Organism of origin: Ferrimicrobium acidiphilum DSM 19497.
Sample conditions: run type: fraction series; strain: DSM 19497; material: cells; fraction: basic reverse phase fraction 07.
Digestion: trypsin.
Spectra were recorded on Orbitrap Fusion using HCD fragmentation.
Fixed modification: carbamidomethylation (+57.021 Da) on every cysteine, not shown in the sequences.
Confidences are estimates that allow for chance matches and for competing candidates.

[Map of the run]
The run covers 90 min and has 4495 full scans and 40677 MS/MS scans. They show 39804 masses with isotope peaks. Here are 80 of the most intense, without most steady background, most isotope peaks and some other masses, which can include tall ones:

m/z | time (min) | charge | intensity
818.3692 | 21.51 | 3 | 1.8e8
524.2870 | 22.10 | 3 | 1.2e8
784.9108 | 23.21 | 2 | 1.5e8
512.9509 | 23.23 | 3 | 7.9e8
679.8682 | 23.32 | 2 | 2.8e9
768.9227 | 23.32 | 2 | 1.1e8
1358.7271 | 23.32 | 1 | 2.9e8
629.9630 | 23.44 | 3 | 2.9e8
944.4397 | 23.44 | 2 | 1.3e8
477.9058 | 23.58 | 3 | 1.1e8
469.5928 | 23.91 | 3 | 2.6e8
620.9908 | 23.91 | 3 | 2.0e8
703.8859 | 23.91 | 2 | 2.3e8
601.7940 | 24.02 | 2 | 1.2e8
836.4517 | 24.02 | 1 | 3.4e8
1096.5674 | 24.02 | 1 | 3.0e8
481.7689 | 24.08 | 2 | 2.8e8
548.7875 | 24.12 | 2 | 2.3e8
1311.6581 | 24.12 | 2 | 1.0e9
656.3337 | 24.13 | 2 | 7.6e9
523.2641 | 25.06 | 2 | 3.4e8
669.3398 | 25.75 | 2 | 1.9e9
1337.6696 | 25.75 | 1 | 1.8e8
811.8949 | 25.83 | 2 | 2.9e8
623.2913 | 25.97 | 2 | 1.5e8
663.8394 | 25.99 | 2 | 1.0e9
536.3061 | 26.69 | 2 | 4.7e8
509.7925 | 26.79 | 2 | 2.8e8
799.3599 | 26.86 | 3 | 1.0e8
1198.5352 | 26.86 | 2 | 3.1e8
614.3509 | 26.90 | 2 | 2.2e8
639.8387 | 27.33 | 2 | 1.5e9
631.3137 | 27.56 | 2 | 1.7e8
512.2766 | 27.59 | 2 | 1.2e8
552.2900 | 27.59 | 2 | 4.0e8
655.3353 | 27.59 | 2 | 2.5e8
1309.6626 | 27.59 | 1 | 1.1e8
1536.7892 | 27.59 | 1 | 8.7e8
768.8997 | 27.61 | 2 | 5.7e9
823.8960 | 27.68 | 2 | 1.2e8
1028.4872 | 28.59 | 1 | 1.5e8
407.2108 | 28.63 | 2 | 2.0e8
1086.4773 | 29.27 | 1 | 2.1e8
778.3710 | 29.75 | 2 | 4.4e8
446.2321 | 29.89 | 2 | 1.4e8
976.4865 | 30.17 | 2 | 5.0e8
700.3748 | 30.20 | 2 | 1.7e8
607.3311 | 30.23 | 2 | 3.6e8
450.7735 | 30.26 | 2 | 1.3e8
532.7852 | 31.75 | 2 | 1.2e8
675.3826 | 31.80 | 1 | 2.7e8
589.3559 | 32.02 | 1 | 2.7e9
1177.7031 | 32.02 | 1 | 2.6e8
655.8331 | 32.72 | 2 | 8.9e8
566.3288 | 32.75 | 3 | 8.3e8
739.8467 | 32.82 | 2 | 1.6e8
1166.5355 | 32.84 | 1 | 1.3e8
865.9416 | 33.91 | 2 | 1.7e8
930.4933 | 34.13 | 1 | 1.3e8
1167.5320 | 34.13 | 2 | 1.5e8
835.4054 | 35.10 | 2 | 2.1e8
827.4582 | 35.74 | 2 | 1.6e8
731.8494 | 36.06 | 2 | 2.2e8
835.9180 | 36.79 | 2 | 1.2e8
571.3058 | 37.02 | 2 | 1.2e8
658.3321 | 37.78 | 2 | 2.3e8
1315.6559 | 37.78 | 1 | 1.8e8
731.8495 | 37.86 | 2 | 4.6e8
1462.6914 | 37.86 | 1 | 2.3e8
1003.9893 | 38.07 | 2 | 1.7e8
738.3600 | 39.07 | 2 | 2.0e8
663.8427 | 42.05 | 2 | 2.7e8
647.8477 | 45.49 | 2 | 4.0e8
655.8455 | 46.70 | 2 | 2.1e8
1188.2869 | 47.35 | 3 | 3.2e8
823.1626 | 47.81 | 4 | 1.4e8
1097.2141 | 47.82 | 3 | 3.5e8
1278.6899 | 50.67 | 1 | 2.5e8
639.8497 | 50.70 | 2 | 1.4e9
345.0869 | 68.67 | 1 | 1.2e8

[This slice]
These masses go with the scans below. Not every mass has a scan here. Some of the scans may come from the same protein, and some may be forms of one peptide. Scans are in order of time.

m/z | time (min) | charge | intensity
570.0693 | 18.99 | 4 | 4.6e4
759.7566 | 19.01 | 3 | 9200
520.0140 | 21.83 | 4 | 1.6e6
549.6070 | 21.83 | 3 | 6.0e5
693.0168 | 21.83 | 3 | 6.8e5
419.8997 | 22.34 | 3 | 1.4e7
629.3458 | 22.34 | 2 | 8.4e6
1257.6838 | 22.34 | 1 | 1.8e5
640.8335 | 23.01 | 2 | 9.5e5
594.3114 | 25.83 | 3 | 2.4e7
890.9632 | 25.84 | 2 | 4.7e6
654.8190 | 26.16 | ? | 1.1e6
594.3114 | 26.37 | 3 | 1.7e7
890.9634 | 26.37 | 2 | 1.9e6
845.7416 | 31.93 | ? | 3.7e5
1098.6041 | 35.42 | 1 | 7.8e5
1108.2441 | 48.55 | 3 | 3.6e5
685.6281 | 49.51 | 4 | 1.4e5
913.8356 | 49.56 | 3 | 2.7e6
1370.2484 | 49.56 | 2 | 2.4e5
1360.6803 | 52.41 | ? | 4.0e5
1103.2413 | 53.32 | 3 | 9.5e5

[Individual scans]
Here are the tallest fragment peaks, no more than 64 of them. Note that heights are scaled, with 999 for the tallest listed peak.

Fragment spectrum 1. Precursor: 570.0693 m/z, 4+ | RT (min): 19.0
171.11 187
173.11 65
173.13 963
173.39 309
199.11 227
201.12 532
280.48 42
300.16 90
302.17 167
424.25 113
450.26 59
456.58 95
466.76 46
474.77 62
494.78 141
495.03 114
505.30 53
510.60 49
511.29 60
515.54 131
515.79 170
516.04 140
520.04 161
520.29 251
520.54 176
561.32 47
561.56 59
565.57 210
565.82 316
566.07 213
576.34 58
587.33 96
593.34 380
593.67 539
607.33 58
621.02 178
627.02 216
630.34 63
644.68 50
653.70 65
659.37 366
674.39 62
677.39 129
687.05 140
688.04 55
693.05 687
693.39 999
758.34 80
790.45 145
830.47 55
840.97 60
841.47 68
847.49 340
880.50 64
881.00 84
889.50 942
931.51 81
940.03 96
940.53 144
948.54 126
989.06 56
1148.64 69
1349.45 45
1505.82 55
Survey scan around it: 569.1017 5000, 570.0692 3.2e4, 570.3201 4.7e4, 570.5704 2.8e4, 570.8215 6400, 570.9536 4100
Best hit: TVTPTPTTTTKTVTPTAKTTTK
Confidence: 0.90
Other possibilities: none close
Protein: DUF7507 domain-containing protein (FEAC_09300, A0A0D8FVB6)
Fragment annotation: y20 3+ M+1 (693.39) | a2 (173.13) | y17 2+ (889.50) | y20 3+ (693.05) | y17 3+ M+1 (593.67) | b2 (201.12) | y17 3+ (593.34) | y19 3+ (659.37) | y8 (847.49) | p-NH3 4+ (565.82) | y20 4+ M+1 (520.29) | int. TP (199.11) | y18 3+ (627.02) | p-NH3 4+ M+1 (566.07) | p-H2O 4+ (565.57) | int. TP-CO (171.11) | y20 4+ M+2 (520.54) | y10-NH3 2+ (515.79) | b3 (302.17) | y20 4+ (520.04) | y15 2+ (790.45) | y18 2+ M+1 (940.53) | y19 4+ (494.78) | y9 (948.54) | y19 4+ M+1 (495.03) | y8 2+ (424.25) | y18 2+ (940.03) | int. TPT (300.16) | y17-NH3 2+ (881.00) | y9-NH3 (931.51) | y16 2+ M+1 (841.47) | y17-H2O 2+ (880.50) | int. PTTTTK (630.34) | y9 2+ (474.77) | y16 2+ (840.97) | y4 (450.26) | y8-NH3 (830.47) | y5-NH3 (561.32)

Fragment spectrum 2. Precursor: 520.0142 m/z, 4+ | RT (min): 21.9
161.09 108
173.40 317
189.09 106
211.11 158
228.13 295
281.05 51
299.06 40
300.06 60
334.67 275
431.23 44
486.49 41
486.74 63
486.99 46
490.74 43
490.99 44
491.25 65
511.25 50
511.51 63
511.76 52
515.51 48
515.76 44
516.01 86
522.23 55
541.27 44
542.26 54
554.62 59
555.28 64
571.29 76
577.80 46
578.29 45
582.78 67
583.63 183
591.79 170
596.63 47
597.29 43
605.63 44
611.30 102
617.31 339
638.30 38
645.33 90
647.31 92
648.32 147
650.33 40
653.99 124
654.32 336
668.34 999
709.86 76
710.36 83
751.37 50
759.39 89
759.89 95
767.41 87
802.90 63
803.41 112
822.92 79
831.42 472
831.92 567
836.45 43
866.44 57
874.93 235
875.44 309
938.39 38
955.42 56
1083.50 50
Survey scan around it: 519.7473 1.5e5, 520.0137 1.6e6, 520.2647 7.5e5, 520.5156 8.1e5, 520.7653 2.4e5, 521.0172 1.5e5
Best hit: VQTSGSVEHEQKVPGGFYK
Confidence: 0.99
Other possibilities: none close
Protein: Cytochrome c oxidase subunit 1 (ctaD1, A0A0D8FWS3)
Fragment annotation: y6 (668.34) | y15 2+ M+1 (831.92) | y15 2+ (831.42) | y17 3+ (617.31) | b17-H2O 2+ (875.44) | b2 (228.13) | y6 2+ (334.67) | y16 2+ (874.93) | y16 3+ (583.63) | b2-NH3 (211.11) | y14 2+ M+1 (803.41) | int. TS-CO (161.09) | int. TS (189.09) | y13 2+ M+1 (759.89) | b12-NH3 2+ (647.31) | y11 2+ (645.33) | y13 2+ (759.39) | y7 (767.41) | p-NH3 4+ M+1 (516.01) | y12 2+ M+1 (710.36) | y12 2+ (709.86) | y5 (571.29) | y14 2+ (802.90) | y15 3+ (554.62) | int. PGGFY (522.23) | b6-H2O (542.26) | p-H2O 4+ (515.51) | p-NH3 4+ (515.76)

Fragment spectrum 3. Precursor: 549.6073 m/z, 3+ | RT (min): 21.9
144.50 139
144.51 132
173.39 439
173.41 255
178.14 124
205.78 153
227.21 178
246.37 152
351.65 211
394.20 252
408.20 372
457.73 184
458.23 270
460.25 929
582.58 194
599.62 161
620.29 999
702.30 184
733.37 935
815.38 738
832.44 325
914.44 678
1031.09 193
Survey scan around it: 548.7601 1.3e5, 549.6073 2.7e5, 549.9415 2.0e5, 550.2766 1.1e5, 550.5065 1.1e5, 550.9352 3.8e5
Best hit: DHPHSAGIVICPTSR
Confidence: 0.90
Other possibilities: none close
Protein: Primosomal protein N (priA1, A0A0D8FVR5)
Fragment annotation: y5 (620.29) | y6 (733.37) | y4 (460.25) | b8 (815.38) | b9 (914.44) | b8 2+ (408.20) | y7 (832.44) | b7 2+ (351.65) | b9 2+ (457.73) | b7 (702.30)

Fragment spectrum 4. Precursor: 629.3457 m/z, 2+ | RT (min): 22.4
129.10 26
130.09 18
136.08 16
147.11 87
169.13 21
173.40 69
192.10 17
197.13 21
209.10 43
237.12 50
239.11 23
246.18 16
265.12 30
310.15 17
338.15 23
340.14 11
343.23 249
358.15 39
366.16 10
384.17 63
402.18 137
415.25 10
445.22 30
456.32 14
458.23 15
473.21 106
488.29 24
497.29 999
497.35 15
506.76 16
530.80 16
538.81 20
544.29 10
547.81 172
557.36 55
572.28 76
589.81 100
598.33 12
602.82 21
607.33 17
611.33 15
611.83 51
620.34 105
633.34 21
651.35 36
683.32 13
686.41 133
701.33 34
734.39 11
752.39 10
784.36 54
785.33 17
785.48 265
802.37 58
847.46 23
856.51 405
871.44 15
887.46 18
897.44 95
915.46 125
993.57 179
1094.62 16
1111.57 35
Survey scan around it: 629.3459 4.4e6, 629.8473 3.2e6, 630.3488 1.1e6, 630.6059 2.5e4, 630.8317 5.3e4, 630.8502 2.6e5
Best hit: YTHAVETLPVK
Confidence: 0.99
Other possibilities: none close
Protein: Foldase protein PrsA (prsA, A0A0D8FUV8)
Fragment annotation: y9 2+ (497.29) | y8 (856.51) | y7 (785.48) | y3 (343.23) | y9 (993.57) | y10 2+ (547.81) | b3 (402.18) | y6 (686.41) | b8 (915.46) | b4 (473.21) | p-H2O 2+ (620.34) | b8-H2O (897.44) | y1 (147.11) | b5 (572.28) | b3-H2O (384.17) | b7 (802.37) | y5 (557.36) | b7-H2O (784.36) | a2 (237.12) | int. HA (209.10) | b10 (1111.57) | b6 (701.33) | a4 (445.22) | b2 (265.12) | y1-H2O (129.10) | y9-H2O 2+ (488.29) | int. TH (239.11) | int. PV (197.13) | int. PV-CO (169.13) | y10-H2O 2+ (538.81) | a8 (887.46) | y1-NH3 (130.09) | int. THA (310.15) | b9 2+ (506.76) | y10 (1094.62) | y2 (246.18) | imm. Y (136.08) | b8 2+ (458.23) | y4 (456.32) | a5 (544.29)

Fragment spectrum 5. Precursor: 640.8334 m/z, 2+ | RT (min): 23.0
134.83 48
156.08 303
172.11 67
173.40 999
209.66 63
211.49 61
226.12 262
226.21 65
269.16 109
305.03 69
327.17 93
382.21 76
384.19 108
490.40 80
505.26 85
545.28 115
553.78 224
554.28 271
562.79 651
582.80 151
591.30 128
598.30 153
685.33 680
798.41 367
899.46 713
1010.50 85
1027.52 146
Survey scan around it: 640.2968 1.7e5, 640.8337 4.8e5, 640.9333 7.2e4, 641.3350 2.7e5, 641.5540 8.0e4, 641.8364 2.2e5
Best hit: VGPQTISNSQLH
Confidence: 0.99
Other possibilities: none close
Protein: Foldase protein PrsA (prsA, A0A0D8FUV8)
Fragment annotation: y8 (899.46) | y6 (685.33) | y10 2+ (562.79) | y7 (798.41) | y1 (156.08) | y10-NH3 2+ (554.28) | int. PQ (226.12) | y10-H2O 2+ (553.78) | y5 (598.30) | y9 (1027.52) | y11 2+ (591.30) | y2 (269.16) | int. PQT (327.17) | y9-NH3 (1010.50) | y9-H2O 2+ (505.26) | b4 (382.21)

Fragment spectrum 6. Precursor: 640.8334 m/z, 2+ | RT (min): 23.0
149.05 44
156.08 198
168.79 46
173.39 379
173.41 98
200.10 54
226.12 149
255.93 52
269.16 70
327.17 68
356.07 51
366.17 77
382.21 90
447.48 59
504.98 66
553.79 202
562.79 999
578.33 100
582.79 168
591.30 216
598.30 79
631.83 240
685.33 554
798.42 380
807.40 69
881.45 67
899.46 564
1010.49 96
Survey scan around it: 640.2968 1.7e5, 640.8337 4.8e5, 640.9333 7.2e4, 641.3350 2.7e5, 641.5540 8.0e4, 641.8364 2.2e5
Same precursor as scan 5 and at about the same time. The peaks in common include scan 5's y1, y2, y5, y6, y7, y8, y10 2+ and y11 2+.
Best hit: VGPQTISNSQLH
Confidence: 0.99
Other possibilities: none close
Protein: Foldase protein PrsA (prsA, A0A0D8FUV8)
Fragment annotation: y10 2+ (562.79) | y8 (899.46) | y6 (685.33) | y7 (798.42) | p-H2O 2+ (631.83) | y11 2+ (591.30) | y10-H2O 2+ (553.79) | y1 (156.08) | y11-NH3 2+ (582.79) | int. PQ (226.12) | b6-H2O (578.33) | y9-NH3 (1010.49) | b4 (382.21) | y5 (598.30) | y2 (269.16) | int. PQT (327.17) | y8-H2O (881.45)

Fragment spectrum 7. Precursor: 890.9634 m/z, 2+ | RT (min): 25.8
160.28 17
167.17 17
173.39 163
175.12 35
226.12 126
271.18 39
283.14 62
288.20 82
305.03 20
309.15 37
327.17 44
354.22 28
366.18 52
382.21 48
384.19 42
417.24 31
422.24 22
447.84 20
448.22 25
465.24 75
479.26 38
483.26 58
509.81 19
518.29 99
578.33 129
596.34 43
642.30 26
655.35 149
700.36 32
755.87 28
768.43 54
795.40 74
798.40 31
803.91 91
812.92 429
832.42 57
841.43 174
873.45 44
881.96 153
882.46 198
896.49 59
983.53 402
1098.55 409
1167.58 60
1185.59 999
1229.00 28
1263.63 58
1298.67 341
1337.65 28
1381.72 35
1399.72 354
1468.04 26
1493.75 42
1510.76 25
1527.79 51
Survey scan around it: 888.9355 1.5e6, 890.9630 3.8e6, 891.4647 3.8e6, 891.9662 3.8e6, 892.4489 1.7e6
Relative to scan 5, this peptide measures about 500.26 Da heavier. Recurring here: that scan's b4. Shifted by that mass: that scan's y5 to 1098.55 (y9 here), y6 to 1185.59 (y10 here), y7 to 1298.67 (y11 here), y8 to 1399.72 (y12 here), y9 to 1527.79 (y13 here).
Best hit: VGPQTISN[+0.9840]SQLHTELR
Confidence: 0.99
Other possibilities: none close
Protein: Foldase protein PrsA (prsA, A0A0D8FUV8)
Fragment annotation: y10 (1185.59) | y14 2+ (812.92) | y9 (1098.55) | y8 (983.53) | y12 (1399.72) | y11 (1298.67) | p-NH3 2+ (882.46) | y15 2+ (841.43) | p-H2O 2+ (881.96) | y5 (655.35) | b6-H2O (578.33) | int. PQ (226.12) | y4 (518.29) | b15 2+ (803.91) | y2 (288.20) | b5-H2O (465.24) | b15-NH3 2+ (795.40) | int. GPQ (283.14) | y10-H2O (1167.58) | y7 (896.49) | b12 (1263.63) | b5 (483.26) | y15-H2O 2+ (832.42) | y6 (768.43) | y13 (1527.79) | b4 (382.21) | int. PQT (327.17) | b6 (596.34) | int. GPQT (384.19) | y2-NH3 (271.18) | y1 (175.12) | y12 2+ (700.36) | y3 (417.24) | b8 (798.40) | a4 (354.22) | y13-NH3 2+ (755.87) | y13-NH3 (1510.76)

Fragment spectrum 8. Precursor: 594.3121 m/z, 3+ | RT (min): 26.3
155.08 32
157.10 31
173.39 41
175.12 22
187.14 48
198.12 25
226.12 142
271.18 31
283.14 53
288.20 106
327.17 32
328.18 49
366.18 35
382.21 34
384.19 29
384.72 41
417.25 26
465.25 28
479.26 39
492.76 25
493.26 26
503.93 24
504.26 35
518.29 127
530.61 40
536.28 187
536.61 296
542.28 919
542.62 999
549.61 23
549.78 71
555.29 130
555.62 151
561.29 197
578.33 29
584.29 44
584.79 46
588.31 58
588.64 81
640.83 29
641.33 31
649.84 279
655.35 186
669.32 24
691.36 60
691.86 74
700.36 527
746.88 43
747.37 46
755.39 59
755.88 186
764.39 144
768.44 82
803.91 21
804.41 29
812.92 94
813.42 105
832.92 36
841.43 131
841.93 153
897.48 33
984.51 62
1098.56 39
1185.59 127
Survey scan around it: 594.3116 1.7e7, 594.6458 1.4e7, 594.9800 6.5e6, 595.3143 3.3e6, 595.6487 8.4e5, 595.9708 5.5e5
The same neutral mass as scan 7, at another charge. A modification may sit on another residue here, which would move the fragments between the two sites. The peaks in common include that scan's y4, y5, y6, y9, y10, y12 2+, y14 2+ and y15 2+.
Best hit: VGPQTISNSQ[+0.9840]LHTELR
Confidence: 0.99
Other possibilities: none close
Protein: Foldase protein PrsA (prsA, A0A0D8FUV8)
Fragment annotation: y14 3+ M+1 (542.62) | y14 3+ (542.28) | y12 2+ (700.36) | y11 2+ (649.84) | y15 3+ (561.29) | y13-NH3 2+ (755.88) | y5 (655.35) | y15 2+ M+1 (841.93) | y13 2+ (764.39) | int. PQ (226.12) | y15 2+ (841.43) | y4 (518.29) | y10 (1185.59) | y2 (288.20) | y14 2+ M+1 (813.42) | y14 2+ (812.92) | y6 (768.44) | p-NH3 3+ (588.64) | y12-H2O 2+ M+1 (691.86) | y9 2+ (549.78) | y8 (984.51) | y12-H2O 2+ (691.36) | y13-H2O 2+ (755.39) | p-H2O 3+ (588.31) | int. GPQ (283.14) | y5 2+ (328.18) | b14 2+ (747.37) | y10-H2O 2+ M+1 (584.79) | y10-H2O 2+ (584.29) | y6 2+ (384.72) | y9 (1098.56) | y15-NH3 2+ (832.92) | b4 (382.21) | y7 (897.48) | int. PQT (327.17) | int. GP (155.08) | y2-NH3 (271.18) | b2 (157.10) | y11-H2O 2+ M+1 (641.33) | y14-NH3 2+ (804.41) | int. GPQT (384.19) | y11-H2O 2+ (640.83) | b6-H2O (578.33) | b5-H2O (465.25) | y8 2+ M+1 (493.26) | y3 (417.25) | int. PQ-CO (198.12) | y8 2+ (492.76) | y1 (175.12) | b15 2+ (803.91)

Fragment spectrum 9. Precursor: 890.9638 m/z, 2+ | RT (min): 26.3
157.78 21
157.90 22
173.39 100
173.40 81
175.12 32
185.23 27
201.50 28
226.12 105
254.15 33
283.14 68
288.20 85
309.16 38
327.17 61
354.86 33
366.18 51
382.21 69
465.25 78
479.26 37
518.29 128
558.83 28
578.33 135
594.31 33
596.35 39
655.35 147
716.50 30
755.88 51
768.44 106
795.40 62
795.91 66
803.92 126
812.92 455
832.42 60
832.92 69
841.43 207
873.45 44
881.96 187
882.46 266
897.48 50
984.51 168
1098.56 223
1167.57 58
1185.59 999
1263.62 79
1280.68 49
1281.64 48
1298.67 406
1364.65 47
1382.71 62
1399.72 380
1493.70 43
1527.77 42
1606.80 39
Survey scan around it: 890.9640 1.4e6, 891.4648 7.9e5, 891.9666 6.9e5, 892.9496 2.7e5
The same precursor as scan 7. A modification may sit on another residue here, which would move the fragments between the two sites. Recurring here: that scan's y6, y9, y10, y11, y12, y13, y14 2+ and y15 2+.
Best hit: VGPQTISNSQ[+0.9840]LHTELR
Confidence: 0.99
Other possibilities: none close
Protein: Foldase protein PrsA (prsA, A0A0D8FUV8)
Fragment annotation: y10 (1185.59) | y14 2+ (812.92) | y11 (1298.67) | y12 (1399.72) | p-NH3 2+ (882.46) | y9 (1098.56) | y15 2+ (841.43) | p-H2O 2+ (881.96) | y8 (984.51) | y5 (655.35) | b6-H2O (578.33) | y4 (518.29) | b15 2+ (803.92) | y6 (768.44) | int. PQ (226.12) | y2 (288.20) | b12 (1263.62) | b5-H2O (465.25) | b4 (382.21) | y15-NH3 2+ (832.92) | int. GPQ (283.14) | b15-NH3 2+ M+1 (795.91) | b15-NH3 2+ (795.40) | y12-NH3 (1382.71) | int. PQT (327.17) | y15-H2O 2+ (832.42) | y10-H2O (1167.57) | y13-NH3 2+ (755.88) | y7 (897.48) | y11-H2O (1280.68) | y11-NH3 (1281.64) | y13 (1527.77) | b6 (596.35) | b15 (1606.80) | int. PQT-H2O (309.16) | b3 (254.15) | y1 (175.12)

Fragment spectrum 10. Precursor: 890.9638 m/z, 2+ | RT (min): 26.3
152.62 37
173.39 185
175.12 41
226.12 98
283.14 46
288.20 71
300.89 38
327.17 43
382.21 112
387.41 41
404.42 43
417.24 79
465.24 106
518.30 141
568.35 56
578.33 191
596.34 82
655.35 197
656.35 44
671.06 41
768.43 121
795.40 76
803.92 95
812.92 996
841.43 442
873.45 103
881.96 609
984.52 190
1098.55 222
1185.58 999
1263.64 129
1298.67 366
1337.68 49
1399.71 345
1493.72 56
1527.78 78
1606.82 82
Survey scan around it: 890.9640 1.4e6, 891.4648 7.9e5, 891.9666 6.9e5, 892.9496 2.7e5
Same precursor as scan 9 and at about the same time. The peaks in common include that scan's y8, y9, y10, y11, y12, y13, y14 2+ and y15 2+.
Best hit: VGPQTISNSQ[+0.9840]LHTELR
Confidence: 0.95
Other possibilities: none close
Protein: Foldase protein PrsA (prsA, A0A0D8FUV8)
Fragment annotation: y10 (1185.58) | y14 2+ (812.92) | p-H2O 2+ (881.96) | y15 2+ (841.43) | y11 (1298.67) | y12 (1399.71) | y9 (1098.55) | y5 (655.35) | b6-H2O (578.33) | y8 (984.52) | y4 (518.30) | b12 (1263.64) | y6 (768.43) | b4 (382.21) | b5-H2O (465.24) | int. PQ (226.12) | b15 2+ (803.92) | b6 (596.34) | b15 (1606.82) | y3 (417.24) | y13 (1527.78) | b15-NH3 2+ (795.40) | y2 (288.20) | a6 (568.35) | b14 (1493.72) | int. GPQ (283.14) | int. PQT (327.17) | y1 (175.12)

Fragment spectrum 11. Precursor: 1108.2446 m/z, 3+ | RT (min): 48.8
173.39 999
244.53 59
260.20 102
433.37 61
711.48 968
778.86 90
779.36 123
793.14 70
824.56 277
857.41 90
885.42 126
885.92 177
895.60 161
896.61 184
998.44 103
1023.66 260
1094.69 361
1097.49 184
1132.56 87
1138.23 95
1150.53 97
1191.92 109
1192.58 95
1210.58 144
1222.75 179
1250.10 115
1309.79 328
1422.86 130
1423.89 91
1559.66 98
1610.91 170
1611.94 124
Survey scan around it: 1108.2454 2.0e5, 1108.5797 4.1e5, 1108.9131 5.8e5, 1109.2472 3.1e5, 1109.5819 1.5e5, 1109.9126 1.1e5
Best hit: AM[+15.9949]TTFSSQQVLM[+15.9949]QAGVGMLSQAQALPQLILK
Confidence: 0.85
Other possibilities: none close
Protein: Flagellin (hag, A0A0D8FYD3)
Fragment annotation: y6 (711.48) | y10 (1094.69) | y12 (1309.79) | y7 (824.56) | y9 (1023.66) | b10 (1097.49) | y8 M+1 (896.61) | y11 (1222.75) | y8 (895.60) | b11 (1210.58) | y13 (1422.86) | b9 (998.44) | y2 (260.20) | b11-H2O (1192.58)

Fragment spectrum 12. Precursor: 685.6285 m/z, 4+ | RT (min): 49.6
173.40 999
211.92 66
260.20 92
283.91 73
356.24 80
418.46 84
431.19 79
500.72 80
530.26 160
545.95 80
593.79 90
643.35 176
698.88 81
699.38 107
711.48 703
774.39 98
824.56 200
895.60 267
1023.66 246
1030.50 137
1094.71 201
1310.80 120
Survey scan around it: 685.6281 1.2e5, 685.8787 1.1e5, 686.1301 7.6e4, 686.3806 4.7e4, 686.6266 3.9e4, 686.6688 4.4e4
Against scan 11, this peptide measures about 583.23 Da lighter. Shared peaks include that scan's y2, y6, y7, y8, y9 and y10.
Best hit: SSQQVLMQAGVGMLSQAQALPQLILK
Confidence: 0.90
Other possibilities: none close
Protein: Flagellin (hag, A0A0D8FYD3)
Fragment annotation: y6 (711.48) | y8 (895.60) | y9 (1023.66) | y10 (1094.71) | y7 (824.56) | b6 (643.35) | b5 (530.26) | b10 (1030.50) | b7 (774.39) | y2 (260.20) | y6 2+ (356.24) | b4 (431.19)

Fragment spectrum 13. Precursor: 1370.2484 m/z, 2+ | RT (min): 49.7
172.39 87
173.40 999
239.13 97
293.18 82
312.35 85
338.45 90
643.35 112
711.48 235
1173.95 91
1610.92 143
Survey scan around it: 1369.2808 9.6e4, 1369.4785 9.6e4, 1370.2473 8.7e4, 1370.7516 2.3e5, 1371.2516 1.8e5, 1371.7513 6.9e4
Best hit: SSQQVLMQAGVGMLSQAQALPQLILK
Confidence: 0.60
Other possibilities: none close
Protein: Flagellin (hag, A0A0D8FYD3), if the peptide is right
Fragment annotation: y6 (711.48) | y15 (1610.92) | b6 (643.35)

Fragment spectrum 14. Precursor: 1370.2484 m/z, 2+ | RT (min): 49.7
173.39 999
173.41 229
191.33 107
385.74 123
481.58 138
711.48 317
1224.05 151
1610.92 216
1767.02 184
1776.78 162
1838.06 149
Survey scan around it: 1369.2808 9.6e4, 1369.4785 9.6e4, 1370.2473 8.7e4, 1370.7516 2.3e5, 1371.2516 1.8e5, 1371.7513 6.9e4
Best hit: SSQQVLMQAGVGMLSQAQALPQLILK
Confidence: 0.60
Other possibilities: none close
Protein: Flagellin (hag, A0A0D8FYD3), if the peptide is right
Fragment annotation: y6 (711.48) | y15 (1610.92) | y17 (1767.02) | y18 (1838.06)

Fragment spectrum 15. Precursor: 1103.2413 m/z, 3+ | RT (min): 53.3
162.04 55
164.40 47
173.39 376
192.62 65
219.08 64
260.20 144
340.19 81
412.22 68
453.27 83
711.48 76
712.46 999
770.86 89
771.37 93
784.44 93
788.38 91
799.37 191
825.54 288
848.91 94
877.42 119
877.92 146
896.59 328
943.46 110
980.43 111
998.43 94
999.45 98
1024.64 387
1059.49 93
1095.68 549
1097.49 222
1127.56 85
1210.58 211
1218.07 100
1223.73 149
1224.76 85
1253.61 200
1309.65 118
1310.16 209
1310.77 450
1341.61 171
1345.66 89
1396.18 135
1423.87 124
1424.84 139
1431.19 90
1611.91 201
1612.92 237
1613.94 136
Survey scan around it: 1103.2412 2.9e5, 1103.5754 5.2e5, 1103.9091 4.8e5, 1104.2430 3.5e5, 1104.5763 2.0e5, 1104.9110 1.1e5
Compared with scan 11, this peptide measures about 15.01 Da lighter. Shared peaks include that scan's b9, b10, b11 and y2.
Best hit: AM[+15.9949]TTFSSQQVLMQAGVGMLSQAQALPQ[+0.9840]LILK
Confidence: 0.95
Other possibilities: none close
Protein: Flagellin (hag, A0A0D8FYD3)
Fragment annotation: y6 (712.46) | y10 (1095.68) | y12 (1310.77) | y9 (1024.64) | y8 (896.59) | y7 (825.54) | y15 M+1 (1612.92) | b10 (1097.49) | b11 (1210.58) | y15 (1611.91) | b12 (1341.61) | y11 (1223.73) | y2 (260.20) | y13 (1423.87) | b9 (998.43) | int. LPQ[+0.9840]L (453.27) | int. LPQ[+0.9840] (340.19) | b2 (219.08)

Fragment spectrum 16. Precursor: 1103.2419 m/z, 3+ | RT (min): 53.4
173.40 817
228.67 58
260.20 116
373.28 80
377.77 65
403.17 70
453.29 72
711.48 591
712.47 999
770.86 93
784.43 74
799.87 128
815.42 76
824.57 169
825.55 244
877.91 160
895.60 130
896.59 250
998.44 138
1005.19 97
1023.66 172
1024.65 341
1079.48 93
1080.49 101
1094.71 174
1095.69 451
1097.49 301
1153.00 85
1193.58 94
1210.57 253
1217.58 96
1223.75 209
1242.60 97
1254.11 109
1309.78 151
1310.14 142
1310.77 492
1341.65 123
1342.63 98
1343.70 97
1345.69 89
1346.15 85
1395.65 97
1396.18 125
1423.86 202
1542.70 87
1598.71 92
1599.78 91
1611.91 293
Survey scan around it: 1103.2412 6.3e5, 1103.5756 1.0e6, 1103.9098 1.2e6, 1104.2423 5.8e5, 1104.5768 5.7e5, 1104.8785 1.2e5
Best hit: AM[+15.9949]TTFSSQQVLMQAGVGMLSQ[+0.9840]AQALPQLILK
Confidence: 0.45
Other possibilities: AM[+15.9949]TTFSSQQVLMQAGVGMLSQAQ[+0.9840]ALPQLILK (prob. 0.35); AM[+15.9949]TTFSSQQVLMQAGVGMLSQAQALPQ[+0.9840]LILK (prob. 0.05)
Positional isomers that this scan does not fully resolve.
Protein: Flagellin (hag, A0A0D8FYD3)
Fragment annotation (first sequence): y6 (711.48) | y12 (1310.77) | b10 (1097.49) | y15 (1611.91) | b11 (1210.57) | y11 (1223.75) | y13 (1423.86) | y10 (1094.71) | y9 (1023.66) | y7 (824.57) | b9 (998.44) | y8 (895.60) | y2 (260.20) | b10-NH3 (1080.49) | b10-H2O (1079.48) | y3 (373.28) | b4-H2O (403.17)

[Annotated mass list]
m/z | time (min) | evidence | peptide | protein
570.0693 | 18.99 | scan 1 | TVTPTPTTTTKTVTPTAKTTTK | DUF7507 domain-containing protein (A0A0D8FVB6)
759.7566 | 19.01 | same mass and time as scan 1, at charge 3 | TVTPTPTTTTKTVTPTAKTTTK | DUF7507 domain-containing protein (A0A0D8FVB6)
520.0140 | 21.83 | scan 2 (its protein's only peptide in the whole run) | VQTSGSVEHEQKVPGGFYK | ctaD1 (rests on one peptide)
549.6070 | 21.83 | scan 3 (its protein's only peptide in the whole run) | DHPHSAGIVICPTSR | priA1 (rests on one peptide)
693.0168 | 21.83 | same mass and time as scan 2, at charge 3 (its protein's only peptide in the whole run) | VQTSGSVEHEQKVPGGFYK | ctaD1 (rests on one peptide)
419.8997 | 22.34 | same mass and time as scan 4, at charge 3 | YTHAVETLPVK | prsA
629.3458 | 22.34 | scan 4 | YTHAVETLPVK | prsA
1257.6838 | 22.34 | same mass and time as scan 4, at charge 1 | YTHAVETLPVK | prsA
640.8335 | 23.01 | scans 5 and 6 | VGPQTISNSQLH | prsA
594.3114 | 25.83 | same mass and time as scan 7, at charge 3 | VGPQTISN[+0.9840]SQLHTELR | prsA
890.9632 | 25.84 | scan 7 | VGPQTISN[+0.9840]SQLHTELR | prsA
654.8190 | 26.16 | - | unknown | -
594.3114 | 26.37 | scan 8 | VGPQTISNSQ[+0.9840]LHTELR | prsA
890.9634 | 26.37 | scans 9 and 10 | VGPQTISNSQ[+0.9840]LHTELR | prsA
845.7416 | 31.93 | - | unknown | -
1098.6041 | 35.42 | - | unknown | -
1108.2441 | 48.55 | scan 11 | AM[+15.9949]TTFSSQQVLM[+15.9949]QAGVGMLSQAQALPQLILK | hag
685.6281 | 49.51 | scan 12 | SSQQVLMQAGVGMLSQAQALPQLILK | hag
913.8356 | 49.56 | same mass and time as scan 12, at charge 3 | SSQQVLMQAGVGMLSQAQALPQLILK | hag
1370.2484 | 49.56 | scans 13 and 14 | SSQQVLMQAGVGMLSQAQALPQLILK (uncertain) | hag, if the peptide is right
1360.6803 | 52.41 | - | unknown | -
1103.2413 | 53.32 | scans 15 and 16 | AM[+15.9949]TTFSSQQVLMQAGVGMLSQAQALPQ[+0.9840]LILK | hag

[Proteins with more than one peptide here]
- Scans 4, 5, 6, 7, 8, 9 and 10: 3 peptides of Foldase protein PrsA (prsA, A0A0D8FUV8). These scans cover residues 29-44 and 233-243 of its 339 residues.
- Scans 11, 12, 15 and 16: 2 peptides of Flagellin (hag, A0A0D8FYD3). These scans cover residues 244-274 of its 277 residues. Scans 13 and 14 may belong here too.